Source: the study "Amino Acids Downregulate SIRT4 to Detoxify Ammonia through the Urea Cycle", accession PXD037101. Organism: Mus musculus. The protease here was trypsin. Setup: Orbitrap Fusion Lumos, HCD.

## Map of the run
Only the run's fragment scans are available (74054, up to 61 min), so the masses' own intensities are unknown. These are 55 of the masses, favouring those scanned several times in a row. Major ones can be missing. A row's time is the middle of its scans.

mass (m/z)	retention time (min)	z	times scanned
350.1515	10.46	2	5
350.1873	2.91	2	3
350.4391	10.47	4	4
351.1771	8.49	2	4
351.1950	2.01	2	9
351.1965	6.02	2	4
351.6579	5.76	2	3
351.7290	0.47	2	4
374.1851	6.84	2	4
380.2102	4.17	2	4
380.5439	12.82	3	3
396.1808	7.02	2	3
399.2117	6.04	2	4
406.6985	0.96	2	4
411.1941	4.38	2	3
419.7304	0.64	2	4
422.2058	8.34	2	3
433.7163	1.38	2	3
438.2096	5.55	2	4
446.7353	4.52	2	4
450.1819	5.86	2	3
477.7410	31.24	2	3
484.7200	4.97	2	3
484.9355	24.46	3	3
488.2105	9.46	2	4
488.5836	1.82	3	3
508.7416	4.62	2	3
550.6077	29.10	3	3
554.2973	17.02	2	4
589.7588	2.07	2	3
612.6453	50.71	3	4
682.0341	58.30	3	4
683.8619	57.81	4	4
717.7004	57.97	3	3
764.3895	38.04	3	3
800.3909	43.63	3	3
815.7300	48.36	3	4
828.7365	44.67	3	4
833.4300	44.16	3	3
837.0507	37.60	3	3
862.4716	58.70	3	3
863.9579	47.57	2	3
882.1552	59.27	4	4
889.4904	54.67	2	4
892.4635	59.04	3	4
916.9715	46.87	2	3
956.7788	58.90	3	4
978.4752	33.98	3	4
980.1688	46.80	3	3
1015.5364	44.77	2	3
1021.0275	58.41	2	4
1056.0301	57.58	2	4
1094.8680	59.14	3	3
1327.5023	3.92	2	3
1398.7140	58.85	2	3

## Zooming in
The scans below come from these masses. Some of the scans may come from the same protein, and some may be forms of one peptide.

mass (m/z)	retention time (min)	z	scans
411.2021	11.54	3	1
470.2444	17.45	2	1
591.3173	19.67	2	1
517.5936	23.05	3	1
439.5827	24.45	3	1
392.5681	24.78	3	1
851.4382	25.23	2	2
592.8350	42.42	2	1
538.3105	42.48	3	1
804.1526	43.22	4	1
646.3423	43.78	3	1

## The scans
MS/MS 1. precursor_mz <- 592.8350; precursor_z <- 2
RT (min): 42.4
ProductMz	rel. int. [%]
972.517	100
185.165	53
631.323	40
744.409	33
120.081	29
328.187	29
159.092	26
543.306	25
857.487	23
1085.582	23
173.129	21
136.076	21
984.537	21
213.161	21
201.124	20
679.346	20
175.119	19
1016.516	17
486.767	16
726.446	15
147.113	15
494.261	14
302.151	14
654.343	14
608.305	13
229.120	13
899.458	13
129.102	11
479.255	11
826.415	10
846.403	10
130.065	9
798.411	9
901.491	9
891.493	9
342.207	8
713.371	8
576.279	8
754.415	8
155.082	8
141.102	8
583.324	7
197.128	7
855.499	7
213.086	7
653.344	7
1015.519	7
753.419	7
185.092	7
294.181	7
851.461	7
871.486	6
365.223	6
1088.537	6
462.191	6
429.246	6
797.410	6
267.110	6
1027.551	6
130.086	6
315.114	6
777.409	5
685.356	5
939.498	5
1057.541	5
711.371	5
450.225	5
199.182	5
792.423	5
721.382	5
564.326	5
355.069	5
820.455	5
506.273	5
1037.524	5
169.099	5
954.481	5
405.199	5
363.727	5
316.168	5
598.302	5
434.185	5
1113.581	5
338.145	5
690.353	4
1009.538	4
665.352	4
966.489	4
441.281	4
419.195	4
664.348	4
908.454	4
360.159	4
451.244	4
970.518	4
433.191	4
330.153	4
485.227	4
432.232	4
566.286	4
Peak annotations:
| m/z | ion |
|---|---|
| 147.113 | y1 |
| 294.181 | y2 |
| 365.223 | y3 |
| 494.261 | y4 |
| 631.323 | y5 |
| 316.168 | y5++ |
| 744.409 | y6 |
| 857.487 | y7 |
| 429.246 | y7++ |
| 972.517 | y8 |
| 486.767 | y8++ |
| 1085.582 | y9 |
| 543.306 | y9++ |
| 213.161 | b2 |
| 328.187 | b3 |
| 820.455 | b7 |
| 891.493 | b8 |
| 129.102 | y1-H2O |
| 130.086 | y1-NH3 |
| 185.165 | a2 |
| 201.124 | LD-CO internal |
| 229.120 | LD internal |
| 267.110 | HE internal |
| 338.145 | HEA internal |
| 120.081 | F immonium |
Possible identities:
#1 VLDLLHEAFK (high)

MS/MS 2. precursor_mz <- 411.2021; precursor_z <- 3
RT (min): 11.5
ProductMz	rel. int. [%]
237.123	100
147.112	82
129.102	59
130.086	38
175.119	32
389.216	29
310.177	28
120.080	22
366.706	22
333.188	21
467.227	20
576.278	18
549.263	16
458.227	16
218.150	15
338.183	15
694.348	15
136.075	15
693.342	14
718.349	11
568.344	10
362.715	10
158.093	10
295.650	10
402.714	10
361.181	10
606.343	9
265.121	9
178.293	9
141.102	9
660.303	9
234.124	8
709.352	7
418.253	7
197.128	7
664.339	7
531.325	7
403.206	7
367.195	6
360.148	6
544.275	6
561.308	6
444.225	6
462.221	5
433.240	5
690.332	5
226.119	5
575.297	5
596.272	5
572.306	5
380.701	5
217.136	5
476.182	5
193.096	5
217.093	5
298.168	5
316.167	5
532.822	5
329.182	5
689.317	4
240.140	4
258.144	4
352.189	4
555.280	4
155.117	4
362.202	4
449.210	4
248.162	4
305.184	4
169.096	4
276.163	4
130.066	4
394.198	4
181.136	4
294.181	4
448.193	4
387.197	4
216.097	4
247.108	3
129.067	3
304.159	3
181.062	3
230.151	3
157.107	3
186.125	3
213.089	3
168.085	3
Peak annotations:
| m/z | ion |
|---|---|
| 175.119 | y1 |
| 276.163 | y2 |
| 333.188 | y3 |
| 549.263 | y5 |
| 258.144 | b2 |
| 458.227 | b4 |
| 555.280 | b5 |
| 157.107 | y1-H2O |
| 158.093 | y1-NH3 |
| 444.225 | y4-H2O |
| 230.151 | a2 |
Possible identities:
#1 KEEAPQSEGTR (fairly high)

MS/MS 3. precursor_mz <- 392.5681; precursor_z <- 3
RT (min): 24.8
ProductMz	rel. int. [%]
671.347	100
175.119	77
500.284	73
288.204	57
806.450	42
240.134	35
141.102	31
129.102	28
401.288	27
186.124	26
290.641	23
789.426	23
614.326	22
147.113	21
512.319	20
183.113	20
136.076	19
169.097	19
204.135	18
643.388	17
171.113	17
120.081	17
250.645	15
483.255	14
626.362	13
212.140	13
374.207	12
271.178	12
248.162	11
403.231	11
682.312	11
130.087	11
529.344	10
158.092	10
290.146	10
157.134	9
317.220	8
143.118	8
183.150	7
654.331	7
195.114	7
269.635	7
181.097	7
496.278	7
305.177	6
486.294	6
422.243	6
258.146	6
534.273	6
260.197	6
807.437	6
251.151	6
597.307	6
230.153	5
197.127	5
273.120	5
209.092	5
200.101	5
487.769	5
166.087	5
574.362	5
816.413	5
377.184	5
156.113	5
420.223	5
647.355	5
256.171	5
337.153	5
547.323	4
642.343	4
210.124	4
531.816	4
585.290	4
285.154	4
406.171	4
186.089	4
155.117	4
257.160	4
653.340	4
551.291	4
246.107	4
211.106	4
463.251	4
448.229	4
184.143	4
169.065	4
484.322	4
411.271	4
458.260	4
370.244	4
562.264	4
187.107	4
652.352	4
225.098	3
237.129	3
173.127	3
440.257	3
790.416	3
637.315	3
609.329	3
Peak annotations:
| m/z | ion |
|---|---|
| 175.119 | y1 |
| 288.204 | y2 |
| 401.288 | y3 |
| 529.344 | y4 |
| 643.388 | y5 |
| 806.450 | y6 |
| 531.816 | y8++ |
| 370.244 | b3 |
| 647.355 | b5 |
| 158.092 | y1-NH3 |
| 271.178 | y2-NH3 |
| 512.319 | y4-NH3 |
| 626.362 | y5-NH3 |
| 789.426 | y6-NH3 |
| 487.769 | y7-NH3++ |
| 157.134 | a2 |
| 406.171 | YNQ internal |
| 420.223 | AK(cam)Y internal |
| 136.076 | Y immonium |
Possible identities:
#1 LAK(cam)YNQILR (low)
#2 (cam)-LAKYNQILR (very low)

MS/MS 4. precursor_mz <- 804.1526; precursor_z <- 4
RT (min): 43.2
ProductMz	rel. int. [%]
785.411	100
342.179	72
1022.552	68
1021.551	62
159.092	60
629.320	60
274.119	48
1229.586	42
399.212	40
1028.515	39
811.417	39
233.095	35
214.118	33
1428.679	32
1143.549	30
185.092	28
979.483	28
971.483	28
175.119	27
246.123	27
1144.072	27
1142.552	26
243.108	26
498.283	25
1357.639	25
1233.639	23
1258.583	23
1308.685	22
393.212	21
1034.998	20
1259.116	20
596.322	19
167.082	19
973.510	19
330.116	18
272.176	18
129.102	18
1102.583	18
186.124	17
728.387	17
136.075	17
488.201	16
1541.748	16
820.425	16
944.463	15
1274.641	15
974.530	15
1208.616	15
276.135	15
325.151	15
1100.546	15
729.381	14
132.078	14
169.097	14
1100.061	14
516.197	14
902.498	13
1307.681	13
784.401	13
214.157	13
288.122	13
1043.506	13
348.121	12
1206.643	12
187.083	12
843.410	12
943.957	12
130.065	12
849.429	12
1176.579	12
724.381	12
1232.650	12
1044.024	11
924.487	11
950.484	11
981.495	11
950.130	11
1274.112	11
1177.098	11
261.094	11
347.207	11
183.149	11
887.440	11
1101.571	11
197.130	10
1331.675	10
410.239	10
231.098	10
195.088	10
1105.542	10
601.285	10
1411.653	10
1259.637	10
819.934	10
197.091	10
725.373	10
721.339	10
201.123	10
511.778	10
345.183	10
Peak annotations:
| m/z | ion |
|---|---|
| 175.119 | y1 |
| 399.212 | y3 |
| 498.283 | y4 |
| 629.320 | y5 |
| 728.387 | y6 |
| 785.411 | y7 |
| 393.212 | y7++ |
| 971.483 | y8 |
| 1028.515 | y9 |
| 1142.552 | y10 |
| 1229.586 | y11 |
| 1357.639 | y12 |
| 1428.679 | y13 |
| 1541.748 | y14 |
| 943.957 | y16++ |
| 979.483 | y17++ |
| 1043.506 | y18++ |
| 1100.061 | y19++ |
| 1143.549 | y20++ |
| 214.118 | b2 |
| 342.179 | b3 |
| 1411.653 | y13-NH3 |
| 1034.998 | y18-NH3++ |
| 197.091 | b2-NH3 |
| 325.151 | b3-NH3 |
| 186.124 | a2 |
| 201.123 | VT internal |
| 231.098 | TE internal |
| 243.108 | NQ internal |
| 159.092 | W immonium |
| 944.463 | y16++ M+1 |
Possible identities:
#1 VNQIGSVTESLQAC(cam)K(cam)LAQSNGWGVMVSHR (medium)
#2 VNQIGSVTESIQAC(cam)K(cam)LAQSNGWGVMVSHR (very low)

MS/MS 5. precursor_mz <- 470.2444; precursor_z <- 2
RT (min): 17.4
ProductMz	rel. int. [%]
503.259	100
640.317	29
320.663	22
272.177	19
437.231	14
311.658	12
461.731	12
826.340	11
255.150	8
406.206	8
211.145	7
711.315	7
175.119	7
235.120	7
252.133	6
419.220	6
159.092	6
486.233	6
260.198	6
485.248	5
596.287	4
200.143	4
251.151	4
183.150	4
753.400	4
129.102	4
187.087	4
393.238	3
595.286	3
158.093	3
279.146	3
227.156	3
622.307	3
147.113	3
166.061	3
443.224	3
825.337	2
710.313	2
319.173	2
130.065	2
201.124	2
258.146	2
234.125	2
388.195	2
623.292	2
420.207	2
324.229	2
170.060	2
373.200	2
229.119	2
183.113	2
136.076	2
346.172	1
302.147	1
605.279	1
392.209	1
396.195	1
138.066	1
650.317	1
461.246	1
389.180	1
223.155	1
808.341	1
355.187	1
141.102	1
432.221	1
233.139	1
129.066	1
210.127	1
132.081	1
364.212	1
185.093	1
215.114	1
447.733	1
Peak annotations:
| m/z | ion |
|---|---|
| 175.119 | y1 |
| 319.173 | y3 |
| 406.206 | y4 |
| 503.259 | y5 |
| 252.133 | y5++ |
| 640.317 | y6 |
| 320.663 | y6++ |
| 753.400 | y7 |
| 437.231 | b3 |
| 158.093 | y1-NH3 |
| 215.114 | y2-NH3 |
| 302.147 | y3-NH3 |
| 388.195 | y4-H2O |
| 389.180 | y4-NH3 |
| 485.248 | y5-H2O |
| 486.233 | y5-NH3 |
| 622.307 | y6-H2O |
| 623.292 | y6-NH3 |
| 311.658 | y6-H2O++ |
| 419.220 | b3-H2O |
| 272.177 | a2 |
| 461.731 | precursor-NH3++ |
| 185.093 | PS internal |
| 223.155 | IH-CO internal |
| 235.120 | HP internal |
| 251.151 | IH internal |
| 159.092 | W immonium |
Possible identities:
#1 WIHPSSGR (high)
Likely also present: LDDYQER/2 at m/z 469.71, with b2 229.119, y3 432.221, y4 595.286, y5 710.313, y6 825.337

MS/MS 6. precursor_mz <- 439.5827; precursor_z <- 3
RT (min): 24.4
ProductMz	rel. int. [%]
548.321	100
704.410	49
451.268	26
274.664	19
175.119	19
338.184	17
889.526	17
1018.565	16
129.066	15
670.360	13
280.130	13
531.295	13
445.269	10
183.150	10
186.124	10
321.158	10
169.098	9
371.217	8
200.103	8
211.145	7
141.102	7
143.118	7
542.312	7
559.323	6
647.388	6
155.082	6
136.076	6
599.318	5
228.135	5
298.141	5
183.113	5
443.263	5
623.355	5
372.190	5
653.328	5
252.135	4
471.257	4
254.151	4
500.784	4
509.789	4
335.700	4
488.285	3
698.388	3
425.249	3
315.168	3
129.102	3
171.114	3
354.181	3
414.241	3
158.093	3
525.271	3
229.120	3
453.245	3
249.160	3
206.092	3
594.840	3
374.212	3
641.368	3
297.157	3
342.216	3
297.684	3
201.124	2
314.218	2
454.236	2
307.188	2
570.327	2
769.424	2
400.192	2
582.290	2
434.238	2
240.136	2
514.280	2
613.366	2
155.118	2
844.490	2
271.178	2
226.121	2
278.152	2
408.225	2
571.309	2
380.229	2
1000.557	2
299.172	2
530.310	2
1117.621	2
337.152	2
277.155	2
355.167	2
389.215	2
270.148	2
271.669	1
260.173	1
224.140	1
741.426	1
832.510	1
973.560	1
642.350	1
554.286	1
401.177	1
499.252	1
Peak annotations:
| m/z | ion |
|---|---|
| 175.119 | y1 |
| 338.184 | y2 |
| 451.268 | y3 |
| 548.321 | y4 |
| 274.664 | y4++ |
| 647.388 | y5 |
| 704.410 | y6 |
| 889.526 | y7 |
| 445.269 | y7++ |
| 1018.565 | y8 |
| 509.789 | y8++ |
| 559.323 | y9++ |
| 594.840 | y10++ |
| 623.355 | y11++ |
| 129.066 | b2 |
| 200.103 | b3 |
| 299.172 | b4 |
| 670.360 | b7 |
| 769.424 | b8 |
| 158.093 | y1-NH3 |
| 321.158 | y2-NH3 |
| 434.238 | y3-NH3 |
| 530.310 | y4-H2O |
| 531.295 | y4-NH3 |
| 1000.557 | y8-H2O |
| 500.784 | y8-H2O++ |
| 653.328 | b7-NH3 |
| 271.178 | a4 |
| 741.426 | a8 |
| 143.118 | AV-CO internal |
| 171.114 | AV internal |
| 183.150 | PL-CO internal |
| 201.124 | VE-CO internal |
| 211.145 | PL internal |
| 228.135 | GAV internal |
| 229.120 | VE internal |
| 249.160 | LY-CO internal |
| 254.151 | GVP internal |
| 277.155 | LY internal |
| 297.157 | EK(cam)-H2O internal |
| 315.168 | EK(cam) internal |
| 342.216 | K(cam)GV internal |
| 372.190 | EK(cam)G internal |
| 471.257 | VEK(cam)G internal |
| 136.076 | Y immonium |
Possible identities:
#1 AGAVEK(cam)GVPLYR (fairly high)

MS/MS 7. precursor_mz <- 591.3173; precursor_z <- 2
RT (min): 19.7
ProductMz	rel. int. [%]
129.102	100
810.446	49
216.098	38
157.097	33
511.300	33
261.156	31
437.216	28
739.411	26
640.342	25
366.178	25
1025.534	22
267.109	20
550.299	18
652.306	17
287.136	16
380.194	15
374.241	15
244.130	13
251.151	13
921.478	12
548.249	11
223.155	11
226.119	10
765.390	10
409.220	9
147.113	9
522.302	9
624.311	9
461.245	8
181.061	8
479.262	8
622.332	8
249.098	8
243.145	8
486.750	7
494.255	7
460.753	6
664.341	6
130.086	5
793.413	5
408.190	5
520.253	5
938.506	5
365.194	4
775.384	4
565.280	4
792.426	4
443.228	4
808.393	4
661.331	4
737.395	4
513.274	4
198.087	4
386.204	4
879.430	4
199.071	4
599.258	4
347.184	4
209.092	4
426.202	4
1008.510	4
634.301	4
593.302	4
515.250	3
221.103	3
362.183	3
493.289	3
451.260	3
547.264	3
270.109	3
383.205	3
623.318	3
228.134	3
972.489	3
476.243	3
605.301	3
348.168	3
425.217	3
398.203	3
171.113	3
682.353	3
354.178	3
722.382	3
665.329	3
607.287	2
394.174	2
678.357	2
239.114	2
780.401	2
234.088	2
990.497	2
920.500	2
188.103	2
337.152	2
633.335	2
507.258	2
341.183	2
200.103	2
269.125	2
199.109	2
Peak annotations:
| m/z | ion |
|---|---|
| 147.113 | y1 |
| 261.156 | y2 |
| 374.241 | y3 |
| 511.300 | y4 |
| 640.342 | y5 |
| 739.411 | y6 |
| 810.446 | y7 |
| 938.506 | y8 |
| 1025.534 | y9 |
| 513.274 | y9++ |
| 157.097 | b2 |
| 244.130 | b3 |
| 443.228 | b5 |
| 808.393 | b8 |
| 921.478 | b9 |
| 461.245 | b9++ |
| 130.086 | y1-NH3 |
| 243.145 | y2-H2O |
| 493.289 | y4-H2O |
| 622.332 | y5-H2O |
| 623.318 | y5-NH3 |
| 722.382 | y6-NH3 |
| 792.426 | y7-H2O |
| 793.413 | y7-NH3 |
| 920.500 | y8-H2O |
| 460.753 | y8-H2O++ |
| 1008.510 | y9-NH3 |
| 226.119 | b3-H2O |
| 354.178 | b4-H2O |
| 425.217 | b5-H2O |
| 426.202 | b5-NH3 |
| 129.102 | a2 |
| 780.401 | a8 |
| 171.113 | AV internal |
| 188.103 | SQ-CO internal |
| 198.087 | SQ-H2O internal |
| 200.103 | QA internal |
| 216.098 | SQ internal |
| 223.155 | HI-CO internal |
| 228.134 | IN internal |
| 239.114 | EH-CO internal |
| 249.098 | EH-H2O internal |
| 251.151 | HI internal |
| 267.109 | EH internal |
| 269.125 | SQA-H2O internal |
| 287.136 | SQA internal |
| 348.168 | VEH-H2O internal |
| 362.183 | EHI-H2O internal |
| 365.194 | HIN internal |
| 366.178 | VEH internal |
| 380.194 | EHI internal |
| 386.204 | VSQA internal |
| 437.216 | AVEH internal |
| 479.262 | VEHI internal |
Possible identities:
#1 GVSQAVEHINK (high)

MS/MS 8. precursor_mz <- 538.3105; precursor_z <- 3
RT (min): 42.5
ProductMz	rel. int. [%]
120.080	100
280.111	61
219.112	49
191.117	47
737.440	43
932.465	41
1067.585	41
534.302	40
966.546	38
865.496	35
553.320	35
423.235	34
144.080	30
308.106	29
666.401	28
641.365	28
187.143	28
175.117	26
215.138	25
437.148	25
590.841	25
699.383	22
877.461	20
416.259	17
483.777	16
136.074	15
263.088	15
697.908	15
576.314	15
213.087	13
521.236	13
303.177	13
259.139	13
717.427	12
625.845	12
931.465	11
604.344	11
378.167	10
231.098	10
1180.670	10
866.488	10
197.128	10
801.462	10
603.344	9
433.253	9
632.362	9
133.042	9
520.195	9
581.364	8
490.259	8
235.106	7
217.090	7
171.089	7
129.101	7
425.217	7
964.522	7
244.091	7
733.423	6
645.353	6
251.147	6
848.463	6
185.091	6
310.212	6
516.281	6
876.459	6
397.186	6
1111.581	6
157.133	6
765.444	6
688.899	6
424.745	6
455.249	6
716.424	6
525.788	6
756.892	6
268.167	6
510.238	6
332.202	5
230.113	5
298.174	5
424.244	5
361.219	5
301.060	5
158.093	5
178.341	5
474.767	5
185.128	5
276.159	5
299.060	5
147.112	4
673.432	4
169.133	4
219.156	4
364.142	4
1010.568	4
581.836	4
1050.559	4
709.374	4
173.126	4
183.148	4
Peak annotations:
| m/z | ion |
|---|---|
| 175.117 | y1 |
| 303.177 | y2 |
| 416.259 | y3 |
| 553.320 | y4 |
| 666.401 | y5 |
| 737.440 | y6 |
| 865.496 | y7 |
| 966.546 | y8 |
| 483.777 | y8++ |
| 1067.585 | y9 |
| 534.302 | y9++ |
| 1180.670 | y10 |
| 590.841 | y10++ |
| 641.365 | y11++ |
| 697.908 | y12++ |
| 733.423 | y13++ |
| 219.112 | b2 |
| 158.093 | y1-NH3 |
| 848.463 | y7-NH3 |
| 424.745 | y7-NH3++ |
| 474.767 | y8-H2O++ |
| 1050.559 | y9-NH3 |
| 525.788 | y9-NH3++ |
| 581.836 | y10-H2O++ |
| 632.362 | y11-H2O++ |
| 688.899 | y12-H2O++ |
| 191.117 | a2 |
| 157.133 | AL-CO internal |
| 185.128 | AL internal |
| 187.143 | LT-CO internal |
| 197.128 | LT-H2O internal |
| 215.138 | LT internal |
| 230.113 | TQ internal |
| 120.080 | F immonium |
Possible identities:
#1 FALTLTTQALHIQR (high)

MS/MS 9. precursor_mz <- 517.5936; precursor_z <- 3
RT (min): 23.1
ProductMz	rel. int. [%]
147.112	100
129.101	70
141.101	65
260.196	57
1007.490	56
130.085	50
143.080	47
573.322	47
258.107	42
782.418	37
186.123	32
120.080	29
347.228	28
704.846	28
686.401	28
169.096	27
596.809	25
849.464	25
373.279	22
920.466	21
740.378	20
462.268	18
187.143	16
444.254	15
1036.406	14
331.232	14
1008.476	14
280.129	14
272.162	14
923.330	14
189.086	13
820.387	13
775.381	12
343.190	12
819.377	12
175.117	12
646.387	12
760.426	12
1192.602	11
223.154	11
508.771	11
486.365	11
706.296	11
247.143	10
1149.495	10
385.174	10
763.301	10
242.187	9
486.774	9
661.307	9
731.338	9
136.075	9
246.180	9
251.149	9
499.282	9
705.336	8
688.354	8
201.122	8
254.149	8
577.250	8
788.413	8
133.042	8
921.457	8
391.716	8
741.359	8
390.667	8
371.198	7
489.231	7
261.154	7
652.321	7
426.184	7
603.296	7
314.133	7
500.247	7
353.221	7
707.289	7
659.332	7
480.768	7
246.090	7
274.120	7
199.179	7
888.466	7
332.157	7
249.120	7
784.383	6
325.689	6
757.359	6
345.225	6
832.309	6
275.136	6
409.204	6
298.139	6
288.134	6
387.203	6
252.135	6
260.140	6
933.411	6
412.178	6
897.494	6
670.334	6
Peak annotations:
| m/z | ion |
|---|---|
| 147.112 | y1 |
| 260.196 | y2 |
| 373.279 | y3 |
| 187.143 | y3++ |
| 486.365 | y4 |
| 646.387 | y5 |
| 760.426 | y6 |
| 920.466 | y7 |
| 1007.490 | y8 |
| 1192.602 | y9 |
| 596.809 | y9++ |
| 704.846 | y11++ |
| 740.378 | y12++ |
| 143.080 | b2 |
| 129.101 | y1-H2O |
| 130.085 | y1-NH3 |
| 242.187 | y2-H2O |
| 652.321 | y10-H2O++ |
| 387.203 | C(cam)LL internal |
| 133.042 | C(cam) immonium |
Possible identities:
#1 AASEK(cam)SC(cam)NC(cam)LLLK (fairly high)

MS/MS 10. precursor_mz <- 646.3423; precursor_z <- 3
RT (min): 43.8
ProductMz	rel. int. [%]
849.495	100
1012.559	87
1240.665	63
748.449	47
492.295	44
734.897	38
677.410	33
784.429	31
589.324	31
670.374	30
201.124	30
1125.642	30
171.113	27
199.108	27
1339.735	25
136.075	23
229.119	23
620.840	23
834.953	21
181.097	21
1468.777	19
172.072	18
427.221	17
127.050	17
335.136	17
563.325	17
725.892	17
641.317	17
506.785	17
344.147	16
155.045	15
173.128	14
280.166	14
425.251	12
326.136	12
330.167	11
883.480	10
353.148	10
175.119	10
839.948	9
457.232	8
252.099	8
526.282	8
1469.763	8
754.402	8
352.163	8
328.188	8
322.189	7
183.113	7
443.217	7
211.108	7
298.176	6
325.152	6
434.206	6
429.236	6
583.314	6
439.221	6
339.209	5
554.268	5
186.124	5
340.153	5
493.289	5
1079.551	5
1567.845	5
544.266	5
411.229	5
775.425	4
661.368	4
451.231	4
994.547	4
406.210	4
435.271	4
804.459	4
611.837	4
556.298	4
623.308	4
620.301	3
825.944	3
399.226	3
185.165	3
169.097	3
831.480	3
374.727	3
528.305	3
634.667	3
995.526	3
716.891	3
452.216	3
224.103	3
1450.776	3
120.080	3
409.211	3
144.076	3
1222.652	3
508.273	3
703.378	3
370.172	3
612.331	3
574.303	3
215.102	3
Peak annotations:
| m/z | ion |
|---|---|
| 175.119 | y1 |
| 322.189 | y2 |
| 435.271 | y3 |
| 492.295 | y4 |
| 677.410 | y5 |
| 339.209 | y5++ |
| 748.449 | y6 |
| 374.727 | y6++ |
| 849.495 | y7 |
| 425.251 | y7++ |
| 1012.559 | y8 |
| 506.785 | y8++ |
| 1125.642 | y9 |
| 563.325 | y9++ |
| 1240.665 | y10 |
| 620.840 | y10++ |
| 1339.735 | y11 |
| 670.374 | y11++ |
| 1468.777 | y12 |
| 734.897 | y12++ |
| 1567.845 | y13 |
| 784.429 | y13++ |
| 834.953 | y14++ |
| 883.480 | y15++ |
| 589.324 | y15+++ |
| 172.072 | b2 |
| 370.172 | b4 |
| 831.480 | y7-H2O |
| 994.547 | y8-H2O |
| 995.526 | y8-NH3 |
| 1222.652 | y10-H2O |
| 611.837 | y10-H2O++ |
| 612.331 | y10-NH3++ |
| 661.368 | y11-H2O++ |
| 1450.776 | y12-H2O |
| 725.892 | y12-H2O++ |
| 775.425 | y13-H2O++ |
| 825.944 | y14-H2O++ |
| 155.045 | b2-NH3 |
| 252.099 | b3-NH3 |
| 352.163 | b4-H2O |
| 353.148 | b4-NH3 |
| 451.231 | b5-H2O |
| 452.216 | b5-NH3 |
| 144.076 | a2 |
| 171.113 | GL internal |
| 173.128 | TV-CO internal |
| 181.097 | PT-H2O internal |
| 183.113 | TV-H2O internal |
| 199.108 | PT internal |
| 201.124 | TV internal |
| 211.108 | VE-H2O internal |
| 215.102 | VD internal |
| 229.119 | VE internal |
| 280.166 | PTV-H2O internal |
| 298.176 | PTV internal |
| 326.136 | EVD-H2O internal |
| 328.188 | VEV internal |
| 330.167 | TVE internal |
| 344.147 | EVD internal |
| 427.221 | PTVE internal |
| 429.236 | TVEV internal |
| 443.217 | VEVD internal |
| 457.232 | EVDL internal |
| 641.317 | PTVEVD internal |
| 120.080 | F immonium |
| 136.075 | Y immonium |
Possible identities:
#1 GNPTVEVDLYTAK(cam)GLFR (fairly high)

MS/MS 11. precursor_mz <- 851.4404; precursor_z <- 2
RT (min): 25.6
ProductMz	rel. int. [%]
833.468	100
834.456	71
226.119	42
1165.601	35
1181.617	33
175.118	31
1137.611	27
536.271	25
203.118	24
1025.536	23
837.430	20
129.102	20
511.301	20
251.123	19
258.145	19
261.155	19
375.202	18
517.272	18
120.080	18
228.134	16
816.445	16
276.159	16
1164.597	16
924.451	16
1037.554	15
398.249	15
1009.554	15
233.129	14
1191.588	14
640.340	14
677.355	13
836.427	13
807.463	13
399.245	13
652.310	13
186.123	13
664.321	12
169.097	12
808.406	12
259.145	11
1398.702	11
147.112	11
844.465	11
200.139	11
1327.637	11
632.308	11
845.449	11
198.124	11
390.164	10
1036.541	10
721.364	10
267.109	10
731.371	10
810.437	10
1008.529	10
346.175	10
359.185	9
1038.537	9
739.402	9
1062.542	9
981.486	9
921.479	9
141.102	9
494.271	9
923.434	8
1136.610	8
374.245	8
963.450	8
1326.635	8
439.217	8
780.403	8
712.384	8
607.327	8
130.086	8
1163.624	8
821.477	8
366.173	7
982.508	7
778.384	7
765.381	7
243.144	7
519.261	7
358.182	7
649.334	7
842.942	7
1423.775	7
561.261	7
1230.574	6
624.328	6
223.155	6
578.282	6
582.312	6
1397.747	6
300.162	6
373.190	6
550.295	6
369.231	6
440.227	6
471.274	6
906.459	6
Against scan 7, this peptide measures about 520.25 Da heavier. Shared peaks include scan 7's y1, y2, y3, y4, y5, y6, y7 and y9. Moved by the same mass, divided by the ion's charge: that scan's b2 to 677.355 (b6 here), b9++ to 721.364 (b13++ here).
Peak annotations:
| m/z | ion |
|---|---|
| 147.112 | y1 |
| 261.155 | y2 |
| 374.245 | y3 |
| 511.301 | y4 |
| 640.340 | y5 |
| 739.402 | y6 |
| 810.437 | y7 |
| 1025.536 | y9 |
| 1181.617 | y11 |
| 1423.775 | y13 |
| 712.384 | y13++ |
| 578.282 | b5 |
| 677.355 | b6 |
| 1062.542 | b10 |
| 1191.588 | b11 |
| 721.364 | b13++ |
| 778.384 | b14++ |
| 129.102 | y1-H2O |
| 130.086 | y1-NH3 |
| 243.144 | y2-H2O |
| 494.271 | y4-NH3 |
| 921.479 | y8-NH3 |
| 1008.529 | y9-NH3 |
| 1163.624 | y11-H2O |
| 1164.597 | y11-NH3 |
| 582.312 | y11-H2O++ |
| 251.123 | a2 |
| 842.942 | precursor-NH3++ |
| 366.173 | VEH internal |
| 120.080 | F immonium |
Possible identities:
#1 FMGK(cam)GVSQAVEHINK (medium)

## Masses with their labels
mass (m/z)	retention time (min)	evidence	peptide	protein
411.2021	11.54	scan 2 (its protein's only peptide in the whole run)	KEEAPQSEGTR	Itprid2 (rests on one peptide)
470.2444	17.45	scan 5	WIHPSSGR	Ak4
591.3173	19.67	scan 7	GVSQAVEHINK	Eno1
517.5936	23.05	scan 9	AASEK(cam)SC(cam)NC(cam)LLLK	Eno1
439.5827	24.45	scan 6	AGAVEK(cam)GVPLYR	Eno1
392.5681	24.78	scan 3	LAK(cam)YNQILR (uncertain)	Eno1, if the peptide is right
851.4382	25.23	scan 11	FMGK(cam)GVSQAVEHINK (uncertain)	Eno1, if the peptide is right
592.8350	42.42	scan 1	VLDLLHEAFK	Dtx3l
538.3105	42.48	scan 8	FALTLTTQALHIQR	Sphk2
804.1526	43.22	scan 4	VNQIGSVTESLQAC(cam)K(cam)LAQSNGWGVMVSHR (I or L uncertain)	Eno1 (or a close relative)
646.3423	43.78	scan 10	GNPTVEVDLYTAK(cam)GLFR	Eno1 (or a close relative)

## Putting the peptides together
- Scans 4, 6, 7, 9 and 10: 5 peptides of Alpha-enolase (Eno1, P17182). These scans cover residues 16-32, 61-71, 121-132 and 331-372 of its 434 residues. 2 of the peptides could also come from a close relative. Scans 3 and 11 may belong here too.